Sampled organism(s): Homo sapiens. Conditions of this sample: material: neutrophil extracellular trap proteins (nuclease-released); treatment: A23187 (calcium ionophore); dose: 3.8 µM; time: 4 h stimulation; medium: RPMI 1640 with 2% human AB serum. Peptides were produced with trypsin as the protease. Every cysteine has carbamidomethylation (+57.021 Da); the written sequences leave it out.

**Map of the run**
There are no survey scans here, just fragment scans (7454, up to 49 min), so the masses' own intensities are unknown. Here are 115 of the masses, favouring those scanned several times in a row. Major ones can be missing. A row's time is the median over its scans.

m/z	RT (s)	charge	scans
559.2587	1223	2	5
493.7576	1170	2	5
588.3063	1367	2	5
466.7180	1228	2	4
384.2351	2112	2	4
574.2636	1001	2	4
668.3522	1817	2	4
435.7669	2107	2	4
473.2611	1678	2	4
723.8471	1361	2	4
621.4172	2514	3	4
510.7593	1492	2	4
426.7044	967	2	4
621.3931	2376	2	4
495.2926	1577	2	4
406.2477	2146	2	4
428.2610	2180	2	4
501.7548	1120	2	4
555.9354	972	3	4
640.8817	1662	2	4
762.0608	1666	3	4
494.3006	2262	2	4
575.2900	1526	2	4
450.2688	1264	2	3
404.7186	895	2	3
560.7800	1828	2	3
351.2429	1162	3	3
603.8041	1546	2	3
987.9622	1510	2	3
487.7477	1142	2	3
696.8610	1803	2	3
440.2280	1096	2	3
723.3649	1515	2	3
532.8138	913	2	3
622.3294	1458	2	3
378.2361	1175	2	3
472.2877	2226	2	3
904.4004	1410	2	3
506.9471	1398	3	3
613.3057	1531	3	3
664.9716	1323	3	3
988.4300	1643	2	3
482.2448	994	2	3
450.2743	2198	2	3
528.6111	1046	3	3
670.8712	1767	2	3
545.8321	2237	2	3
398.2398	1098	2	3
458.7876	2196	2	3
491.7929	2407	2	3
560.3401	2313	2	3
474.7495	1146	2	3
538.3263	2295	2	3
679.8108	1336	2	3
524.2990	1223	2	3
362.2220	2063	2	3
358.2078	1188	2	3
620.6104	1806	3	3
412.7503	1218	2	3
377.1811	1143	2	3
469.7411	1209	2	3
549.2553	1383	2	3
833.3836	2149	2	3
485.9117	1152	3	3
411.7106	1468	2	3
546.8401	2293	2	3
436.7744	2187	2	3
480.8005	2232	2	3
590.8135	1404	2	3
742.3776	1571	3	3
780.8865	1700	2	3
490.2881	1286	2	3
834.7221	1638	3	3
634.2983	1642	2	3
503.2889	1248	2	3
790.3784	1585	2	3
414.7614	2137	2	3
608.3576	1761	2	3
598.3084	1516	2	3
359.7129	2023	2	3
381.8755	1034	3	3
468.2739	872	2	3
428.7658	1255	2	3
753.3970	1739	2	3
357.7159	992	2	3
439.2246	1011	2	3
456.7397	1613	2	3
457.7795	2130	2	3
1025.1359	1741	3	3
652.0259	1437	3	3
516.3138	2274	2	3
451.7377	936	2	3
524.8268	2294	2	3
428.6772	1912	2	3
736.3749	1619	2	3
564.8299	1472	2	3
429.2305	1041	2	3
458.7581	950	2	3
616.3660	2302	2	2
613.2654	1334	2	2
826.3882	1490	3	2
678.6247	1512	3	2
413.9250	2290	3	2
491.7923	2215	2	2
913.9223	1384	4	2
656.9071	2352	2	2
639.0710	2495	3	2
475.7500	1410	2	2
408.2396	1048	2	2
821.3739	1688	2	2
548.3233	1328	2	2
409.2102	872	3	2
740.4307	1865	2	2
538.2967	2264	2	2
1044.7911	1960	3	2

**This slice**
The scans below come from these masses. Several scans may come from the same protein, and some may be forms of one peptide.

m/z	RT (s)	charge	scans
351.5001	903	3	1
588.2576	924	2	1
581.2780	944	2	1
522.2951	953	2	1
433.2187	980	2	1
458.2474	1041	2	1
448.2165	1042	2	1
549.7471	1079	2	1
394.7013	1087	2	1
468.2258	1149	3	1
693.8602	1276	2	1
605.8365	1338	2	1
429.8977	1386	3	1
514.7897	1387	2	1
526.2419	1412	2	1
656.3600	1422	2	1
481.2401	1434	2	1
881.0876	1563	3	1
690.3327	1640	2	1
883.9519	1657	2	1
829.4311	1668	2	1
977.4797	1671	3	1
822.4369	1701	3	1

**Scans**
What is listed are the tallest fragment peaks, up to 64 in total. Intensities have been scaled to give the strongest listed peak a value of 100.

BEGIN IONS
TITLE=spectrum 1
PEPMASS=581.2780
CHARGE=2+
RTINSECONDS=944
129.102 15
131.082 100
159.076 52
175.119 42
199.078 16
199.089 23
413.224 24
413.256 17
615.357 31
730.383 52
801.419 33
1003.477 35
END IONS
Fragment annotation: 131.082 (a2), 159.076 (b2), 730.383 (y6), 175.119 (y1), 1003.477 (y9), 801.419 (y7), 615.357 (y5)
Possible peptides:
#1 SASDADQQALR | 99%

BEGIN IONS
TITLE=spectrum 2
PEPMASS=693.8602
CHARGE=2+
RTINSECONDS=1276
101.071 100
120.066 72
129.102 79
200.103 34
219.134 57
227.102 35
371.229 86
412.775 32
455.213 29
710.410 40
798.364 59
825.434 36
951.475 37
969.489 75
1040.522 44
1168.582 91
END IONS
Fragment annotation: 101.071 (Q immonium), 1168.582 (b11), 371.229 (b3), 969.489 (b9), 120.066 (y1), 219.134 (y2), 1040.522 (b10), 710.410 (b6), 951.475 (b9-18), 825.434 (b7), 227.102 (internal-EP), 200.103 (internal-AQ), 455.213 (internal-PELD)
Possible peptides:
#1 KIEPELDGSAQVT | 99%

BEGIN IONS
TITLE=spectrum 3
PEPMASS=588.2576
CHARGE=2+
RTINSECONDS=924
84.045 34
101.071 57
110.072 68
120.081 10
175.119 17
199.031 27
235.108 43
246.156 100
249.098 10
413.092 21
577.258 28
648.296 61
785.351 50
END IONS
Fragment annotation: 246.156 (y2), 110.072 (H immonium), 648.296 (y6), 101.071 (Q immonium), 785.351 (y7), 235.108 (a2), 84.045 (E-18 immonium), 577.258 (y5), 175.119 (y1), 120.081 (F immonium)
Possible peptides:
#1 DFQHASEDAR | 99%

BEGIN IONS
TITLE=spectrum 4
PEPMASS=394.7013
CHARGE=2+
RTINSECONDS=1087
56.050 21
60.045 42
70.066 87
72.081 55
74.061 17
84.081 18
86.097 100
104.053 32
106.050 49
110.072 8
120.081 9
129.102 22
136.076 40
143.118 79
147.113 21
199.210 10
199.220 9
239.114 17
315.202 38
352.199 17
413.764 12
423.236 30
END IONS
Fragment annotation: 86.097 (L/I immonium), 70.066 (P immonium), 106.050 (y1), 60.045 (S immonium), 136.076 (Y immonium), 423.236 (b4), 74.061 (a1), 352.199 (b3), 239.114 (b2), 110.072 (H immonium)
Possible peptides:
#1 THLAPYS | 95%

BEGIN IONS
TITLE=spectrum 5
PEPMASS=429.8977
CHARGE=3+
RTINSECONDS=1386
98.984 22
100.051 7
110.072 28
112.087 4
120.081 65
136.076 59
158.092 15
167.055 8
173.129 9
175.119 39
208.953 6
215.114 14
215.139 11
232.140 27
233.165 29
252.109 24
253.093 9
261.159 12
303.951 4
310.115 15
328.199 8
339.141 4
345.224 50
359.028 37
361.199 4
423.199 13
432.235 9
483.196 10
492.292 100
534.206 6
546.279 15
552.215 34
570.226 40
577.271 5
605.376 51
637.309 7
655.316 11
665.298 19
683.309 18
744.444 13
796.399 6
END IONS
Fragment annotation: 492.292 (y4), 120.081 (F immonium), 605.376 (y5), 345.224 (y3), 570.226 (b6), 175.119 (y1), 552.215 (b6-18), 233.165 (internal-LF-28), 110.072 (H immonium), 232.140 (y2), 252.109 (b2), 665.298 (b7-18), 683.309 (b7), 158.092 (y1-17), 215.114 (y2-17), 261.159 (internal-LF), 655.316 (a7), 483.196 (b5), 328.199 (y3-17), 796.399 (b8), 112.087 (R-17 immonium), 339.141 (b3)
Possible peptides:
#1 HNSSGSILFLGR | 99%
Another precursor seems to contribute: DHGLPGYNAWR [z=3] - 253.093 (b2), 310.115 (b3), 361.199 (y2), 423.199 (b4), 432.235 (y3), 546.279 (y4), 577.271 (b6)

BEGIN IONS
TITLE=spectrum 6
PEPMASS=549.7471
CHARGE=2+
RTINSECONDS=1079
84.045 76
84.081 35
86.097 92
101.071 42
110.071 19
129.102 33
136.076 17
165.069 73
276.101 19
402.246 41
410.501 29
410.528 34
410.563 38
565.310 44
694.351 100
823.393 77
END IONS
Fragment annotation: 694.351 (y5), 86.097 (L/I immonium), 823.393 (y6), 84.045 (E-18 immonium), 565.310 (y4), 101.071 (Q immonium), 402.246 (y3), 276.101 (b2), 136.076 (Y immonium)
Possible peptides:
#1 M[Oxidation]QEEYNRI | 99%

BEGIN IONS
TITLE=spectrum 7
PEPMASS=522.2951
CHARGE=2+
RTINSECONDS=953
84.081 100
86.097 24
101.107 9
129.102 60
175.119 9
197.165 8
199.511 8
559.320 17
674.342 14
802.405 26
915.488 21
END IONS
Fragment annotation: 84.081 (K-17 immonium), 802.405 (y7), 86.097 (L/I immonium), 915.488 (y8), 559.320 (y5), 674.342 (y6), 101.107 (a1), 175.119 (y1)
Possible peptides:
#1 KLQDAEIAR | 99%

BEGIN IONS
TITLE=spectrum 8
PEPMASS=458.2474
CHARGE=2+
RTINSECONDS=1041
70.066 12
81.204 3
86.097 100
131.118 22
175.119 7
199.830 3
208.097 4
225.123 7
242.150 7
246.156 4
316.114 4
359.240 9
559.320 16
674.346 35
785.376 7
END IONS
Compared with scan 7, the neutral mass is about 128.10 Da lighter. Shared peaks include scan 7's y1, y5 and y6.
Fragment annotation: 86.097 (L/I immonium), 674.346 (y6), 559.320 (y5), 359.240 (y3), 785.376 (y7-17), 225.123 (b2-17), 242.150 (b2), 175.119 (y1), 316.114 (internal-DAE), 246.156 (y2)
Possible peptides:
#1 LQDAEIAR | 99%

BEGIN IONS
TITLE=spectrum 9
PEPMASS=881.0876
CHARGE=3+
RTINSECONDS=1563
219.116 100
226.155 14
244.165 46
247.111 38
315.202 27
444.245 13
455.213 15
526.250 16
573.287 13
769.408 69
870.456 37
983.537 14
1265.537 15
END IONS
Fragment annotation: 219.116 (a2), 769.408 (y7), 244.165 (y2), 247.111 (b2), 870.456 (y8), 315.202 (y3), 526.250 (internal-PVEEA), 455.213 (internal-PVEE), 983.537 (y9), 226.155 (y2-18), 573.287 (y5), 444.245 (y4)
Possible peptides:
#1 M[Oxidation]VGSYGPRPEEYEFLTPVEEAPK | 90%

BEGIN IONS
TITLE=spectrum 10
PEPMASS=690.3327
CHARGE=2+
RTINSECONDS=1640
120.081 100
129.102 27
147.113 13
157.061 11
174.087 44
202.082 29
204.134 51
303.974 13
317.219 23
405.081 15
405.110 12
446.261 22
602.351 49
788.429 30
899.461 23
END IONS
Fragment annotation: 120.081 (F immonium), 204.134 (y2), 602.351 (y6), 174.087 (a2), 788.429 (y7), 202.082 (b2), 129.102 (y1-18), 317.219 (y3), 899.461 (y8-17), 446.261 (y4), 147.113 (y1)
Possible peptides:
#1 NSFDQWGVELGK | 99%

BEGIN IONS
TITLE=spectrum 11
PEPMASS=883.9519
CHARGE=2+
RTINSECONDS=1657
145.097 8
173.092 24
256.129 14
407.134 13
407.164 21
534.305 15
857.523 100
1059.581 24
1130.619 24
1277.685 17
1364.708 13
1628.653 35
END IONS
Fragment annotation: 857.523 (y7), 1059.581 (y9), 1130.619 (y10), 173.092 (b2), 1277.685 (y11), 534.305 (y4), 256.129 (b3-18), 1364.708 (y12), 145.097 (a2)
Possible peptides:
#1 TATESFASDPILYRPV | 90%

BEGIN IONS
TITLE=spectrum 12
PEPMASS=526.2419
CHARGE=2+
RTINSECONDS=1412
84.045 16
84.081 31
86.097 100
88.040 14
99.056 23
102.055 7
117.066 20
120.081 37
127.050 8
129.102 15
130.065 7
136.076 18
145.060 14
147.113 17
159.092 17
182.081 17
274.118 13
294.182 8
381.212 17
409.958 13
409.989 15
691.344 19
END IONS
Fragment annotation: 120.081 (F immonium), 84.081 (K-17 immonium), 117.066 (a2), 691.344 (y5), 136.076 (Y immonium), 381.212 (y3), 147.113 (y1), 129.102 (y1-18), 145.060 (b2), 88.040 (D immonium), 294.182 (y2), 127.050 (b2-18)
Possible peptides:
#1 GSDTFYSFK | 99%

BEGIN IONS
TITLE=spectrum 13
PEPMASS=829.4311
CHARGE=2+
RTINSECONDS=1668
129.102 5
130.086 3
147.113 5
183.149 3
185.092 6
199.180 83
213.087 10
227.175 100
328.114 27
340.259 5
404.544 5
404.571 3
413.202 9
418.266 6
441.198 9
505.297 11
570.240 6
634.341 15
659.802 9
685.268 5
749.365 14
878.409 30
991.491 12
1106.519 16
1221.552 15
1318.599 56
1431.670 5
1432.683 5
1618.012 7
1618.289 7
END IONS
Fragment annotation: 227.175 (b2), 199.180 (a2), 1318.599 (y12), 878.409 (y8), 328.114 (internal-PDD), 1106.519 (y10), 1221.552 (y11), 634.341 (y6), 749.365 (y7), 991.491 (y9), 505.297 (y5), 213.087 (internal-PD), 441.198 (internal-LPDD), 659.802 (y12^2), 185.092 (internal-PD-28), 570.240 (internal-PDDIE), 418.266 (y4), 147.113 (y1), 685.268 (internal-PDDIED), 1432.683 (y13 iso1), 129.102 (y1-18), 1431.670 (y13), 340.259 (b3), 130.086 (y1-17)
Possible peptides:
#1 ILLPDDIEDESTGLK | 99%

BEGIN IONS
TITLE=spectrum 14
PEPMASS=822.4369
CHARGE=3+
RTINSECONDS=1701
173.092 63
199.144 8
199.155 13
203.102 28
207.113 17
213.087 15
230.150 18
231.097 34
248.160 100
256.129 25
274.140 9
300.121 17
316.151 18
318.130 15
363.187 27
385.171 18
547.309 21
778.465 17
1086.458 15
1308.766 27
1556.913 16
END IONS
Fragment annotation: 248.160 (y2), 173.092 (b2), 231.097 (internal-TE), 203.102 (internal-TE-28), 363.187 (y3), 256.129 (b3-18), 547.309 (y5), 230.150 (y2-18), 385.171 (b4-18), 778.465 (y14^2), 300.121 (internal-SDP), 318.130 (internal-TES), 213.087 (internal-DP), 274.140 (b3)
Possible peptides:
#1 TATESFASDPILYRPVAVALDTK | 90%

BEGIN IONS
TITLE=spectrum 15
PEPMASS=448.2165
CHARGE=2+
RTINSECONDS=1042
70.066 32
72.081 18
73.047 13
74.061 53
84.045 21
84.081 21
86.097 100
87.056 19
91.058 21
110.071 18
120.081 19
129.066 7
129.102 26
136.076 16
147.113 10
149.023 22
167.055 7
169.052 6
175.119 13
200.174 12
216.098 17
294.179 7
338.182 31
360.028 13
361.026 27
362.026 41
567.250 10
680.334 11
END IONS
Fragment annotation: 86.097 (L/I immonium), 74.061 (a1), 338.182 (y2), 87.056 (N immonium), 216.098 (b2), 136.076 (Y immonium), 175.119 (y1), 680.334 (y5), 567.250 (y4)
Possible peptides:
#1 TNLNDYR | 95%

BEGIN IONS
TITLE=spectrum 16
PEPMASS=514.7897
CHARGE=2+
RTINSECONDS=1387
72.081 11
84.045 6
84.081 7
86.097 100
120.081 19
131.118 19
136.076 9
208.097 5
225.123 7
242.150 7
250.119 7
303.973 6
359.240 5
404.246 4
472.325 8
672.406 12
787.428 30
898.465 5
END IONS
Compared with scan 8, this peptide measures about 113.08 Da heavier. Recurring here: that scan's b2. Moved by the same mass: that scan's y2 to 359.240 (y3 here), y3 to 472.325 (y4 here), y5 to 672.406 (y6 here), y6 to 787.428 (y7 here).
Fragment annotation: 86.097 (L/I immonium), 787.428 (y7), 672.406 (y6), 472.325 (y4), 242.150 (b2), 225.123 (b2-17), 84.045 (E-18 immonium), 359.240 (y3), 898.465 (y8-17)
Possible peptides:
#1 LQDAEIARL | 99%

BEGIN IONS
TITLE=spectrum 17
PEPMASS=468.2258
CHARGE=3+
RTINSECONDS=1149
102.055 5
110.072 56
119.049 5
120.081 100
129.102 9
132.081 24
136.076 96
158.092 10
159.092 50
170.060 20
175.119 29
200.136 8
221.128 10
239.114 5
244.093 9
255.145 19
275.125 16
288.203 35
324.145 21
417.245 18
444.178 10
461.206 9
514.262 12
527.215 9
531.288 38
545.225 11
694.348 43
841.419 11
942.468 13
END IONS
Fragment annotation: 120.081 (F immonium), 136.076 (Y immonium), 110.072 (H immonium), 159.092 (W immonium), 694.348 (y5), 531.288 (y4), 288.203 (y2), 175.119 (y1), 324.145 (b2), 417.245 (y3), 275.125 (internal-HH), 942.468 (y7), 514.262 (y4-17), 841.419 (y6), 158.092 (y1-17), 461.206 (b3), 244.093 (internal-NE), 239.114 (internal-HT), 102.055 (E immonium)
Possible peptides:
#1 WHHTFYNELR | 99%

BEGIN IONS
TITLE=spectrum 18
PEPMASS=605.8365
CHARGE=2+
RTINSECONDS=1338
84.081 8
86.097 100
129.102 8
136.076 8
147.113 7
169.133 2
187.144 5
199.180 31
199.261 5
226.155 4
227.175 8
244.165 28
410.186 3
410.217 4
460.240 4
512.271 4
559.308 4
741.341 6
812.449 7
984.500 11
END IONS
Fragment annotation: 86.097 (L/I immonium), 199.180 (a2), 244.165 (y2), 984.500 (y10), 227.175 (b2), 129.102 (y1-18), 84.081 (K-17 immonium), 812.449 (y8), 147.113 (y1), 226.155 (y2-18), 460.240 (y4), 512.271 (internal-PVVTD), 559.308 (y5)
Possible peptides:
#1 LLGDGPVVTDPK | 99%

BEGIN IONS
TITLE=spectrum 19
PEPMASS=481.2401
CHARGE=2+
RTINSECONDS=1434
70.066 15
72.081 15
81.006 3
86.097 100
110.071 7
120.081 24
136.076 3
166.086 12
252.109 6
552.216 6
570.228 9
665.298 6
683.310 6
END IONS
Compared with scan 5, the neutral mass is about 326.21 Da lighter. Shared peaks include that scan's b2, b6 and b7. Shifted by that mass: that scan's y4 to 166.086 (y1 here).
Fragment annotation: 86.097 (L/I immonium), 120.081 (F immonium), 166.086 (y1), 570.228 (b6), 110.071 (H immonium), 683.310 (b7), 552.216 (b6-18), 252.109 (b2), 665.298 (b7-18)
Possible peptides:
#1 HNSSGSILF | 99%

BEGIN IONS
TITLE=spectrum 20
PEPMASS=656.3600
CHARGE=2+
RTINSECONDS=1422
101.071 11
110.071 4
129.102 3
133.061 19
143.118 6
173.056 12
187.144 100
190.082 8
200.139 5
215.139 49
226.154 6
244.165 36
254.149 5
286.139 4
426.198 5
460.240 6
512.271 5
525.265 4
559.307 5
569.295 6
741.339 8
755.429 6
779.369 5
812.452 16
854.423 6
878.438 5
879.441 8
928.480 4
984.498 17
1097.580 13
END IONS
Relative to scan 18, this peptide measures about 101.05 Da heavier. Recurring here: that scan's y2, y4, y5, y8 and y10.
Fragment annotation: 187.144 (a2), 215.139 (b2), 244.165 (y2), 984.498 (y10), 812.452 (y8), 1097.580 (y11), 173.056 (internal-GD), 226.154 (y2-18), 460.240 (y4), 755.429 (y7), 559.307 (y5), 254.149 (internal-GPV), 512.271 (internal-PVVTD), 286.139 (internal-LGD), 129.102 (y1-18)
Possible peptides:
#1 TLLGDGPVVTDPK | 99%

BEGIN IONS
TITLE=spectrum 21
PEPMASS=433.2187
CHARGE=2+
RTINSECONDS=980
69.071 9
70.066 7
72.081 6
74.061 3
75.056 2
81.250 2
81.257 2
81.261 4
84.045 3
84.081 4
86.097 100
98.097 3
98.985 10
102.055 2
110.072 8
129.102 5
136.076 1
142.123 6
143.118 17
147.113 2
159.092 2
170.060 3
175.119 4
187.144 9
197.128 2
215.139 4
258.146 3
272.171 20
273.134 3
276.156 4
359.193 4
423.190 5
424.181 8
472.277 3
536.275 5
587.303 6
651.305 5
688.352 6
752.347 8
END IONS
Fragment annotation: 86.097 (L/I immonium), 187.144 (a2), 752.347 (y6), 688.352 (y6-64), 587.303 (y5-64), 423.190 (y3), 129.102 (y1-18), 536.275 (y4), 651.305 (y5), 276.156 (y2), 84.081 (K-17 immonium), 359.193 (y3-64), 215.139 (b2), 472.277 (y4-64), 74.061 (T immonium), 258.146 (y2-18), 84.045 (E-18 immonium), 147.113 (y1), 197.128 (b2-18), 102.055 (E immonium)
Possible peptides:
#1 ITDLM[Oxidation]EK | 99%

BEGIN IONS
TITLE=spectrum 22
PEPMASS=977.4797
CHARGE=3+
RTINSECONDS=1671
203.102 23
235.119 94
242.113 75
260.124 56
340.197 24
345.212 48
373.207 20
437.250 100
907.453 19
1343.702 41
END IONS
Fragment annotation: 437.250 (y4), 235.119 (internal-PH), 242.113 (b3-18), 260.124 (b3), 345.212 (a4), 1343.702 (y12), 340.197 (y3), 203.102 (b2), 373.207 (b4)
Possible peptides:
#1 TTGIVM[Oxidation]DSGDGVTHTVPIYEGYALPHAI | 60%
#2 something else | 40%

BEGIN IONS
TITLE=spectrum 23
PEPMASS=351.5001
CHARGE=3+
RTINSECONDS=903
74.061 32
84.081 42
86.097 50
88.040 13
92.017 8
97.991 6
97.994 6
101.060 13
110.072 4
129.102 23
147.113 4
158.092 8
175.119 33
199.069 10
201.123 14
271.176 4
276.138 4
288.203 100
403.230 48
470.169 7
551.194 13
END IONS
Fragment annotation: 288.203 (y2), 86.097 (L/I immonium), 403.230 (y3), 84.081 (K-17 immonium), 175.119 (y1), 88.040 (D immonium), 551.194 (b4), 158.092 (y1-17), 276.138 (b2), 271.176 (y2-17)
Possible peptides:
#1 M[Oxidation]KCDVDIR | 99%

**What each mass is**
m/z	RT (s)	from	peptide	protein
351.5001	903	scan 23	M[Oxidation]KCDVDIR	ACTG1 (or a close relative)
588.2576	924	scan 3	DFQHASEDAR	SERPINB1
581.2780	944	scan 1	SASDADQQALR	ITIH4
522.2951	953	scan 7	KLQDAEIAR	S100A6
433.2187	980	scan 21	ITDLM[Oxidation]EK	MNDA
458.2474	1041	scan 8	LQDAEIAR	S100A6
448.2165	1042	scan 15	TNLNDYR	ANP32A (or a close relative)
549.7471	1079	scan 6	M[Oxidation]QEEYNRI	MNDA
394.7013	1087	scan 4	THLAPYS	APOA1
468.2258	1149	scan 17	WHHTFYNELR	ACTG1 (or a close relative)
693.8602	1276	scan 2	KIEPELDGSAQVT	GPI
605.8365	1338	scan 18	LLGDGPVVTDPK	ARHGDIB
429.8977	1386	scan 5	HNSSGSILFLGR	SERPINB1
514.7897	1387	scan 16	LQDAEIARL	S100A6
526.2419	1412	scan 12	GSDTFYSFK	KNG1
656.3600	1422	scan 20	TLLGDGPVVTDPK	ARHGDIB
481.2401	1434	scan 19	HNSSGSILF	SERPINB1
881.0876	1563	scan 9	M[Oxidation]VGSYGPRPEEYEFLTPVEEAPK	ARHGDIB
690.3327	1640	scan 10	NSFDQWGVELGK	GPI
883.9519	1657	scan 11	TATESFASDPILYRPV	PKM
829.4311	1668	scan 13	ILLPDDIEDESTGLK	SERPINB1
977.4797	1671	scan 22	TTGIVM[Oxidation]DSGDGVTHTVPIYEGYALPHAI (uncertain)	ACTG1 (or a close relative), if the peptide is right
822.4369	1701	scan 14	TATESFASDPILYRPVAVALDTK	PKM

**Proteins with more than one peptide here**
- Scans 2 and 10: 2 peptides of Glucose-6-phosphate isomerase (GPI, P06744). These scans cover residues 508-519 and 524-536 of its 558 residues.
- Scans 3, 5, 13 and 19: 4 peptides of Leukocyte elastase inhibitor (SERPINB1, P30740). These scans cover residues 120-129, 230-244 and 364-375 of its 379 residues.
- Scans 6 and 21: 2 peptides of Myeloid cell nuclear differentiation antigen (MNDA, P41218). These scans cover residues 39-46 and 48-54 of its 407 residues.
- Scans 7, 8 and 16: 3 peptides of Protein S100-A6 (S100A6, P06703). These scans cover residues 47-56 of its 90 residues.
- Scans 9, 18 and 20: 3 peptides of Rho GDP-dissociation inhibitor 2 (ARHGDIB, P52566). These scans cover residues 51-63 and 142-164 of its 201 residues.
- Scans 11 and 14: 2 peptides of Pyruvate kinase PKM (PKM, P14618). These scans cover residues 93-115 of its 531 residues.
- Scans 17 and 23: 2 peptides of Actin, cytoplasmic 2 (ACTG1, P63261). These scans cover residues 86-95 and 283-290 of its 375 residues. Each could also come from a close relative. Scan 22 may belong here too.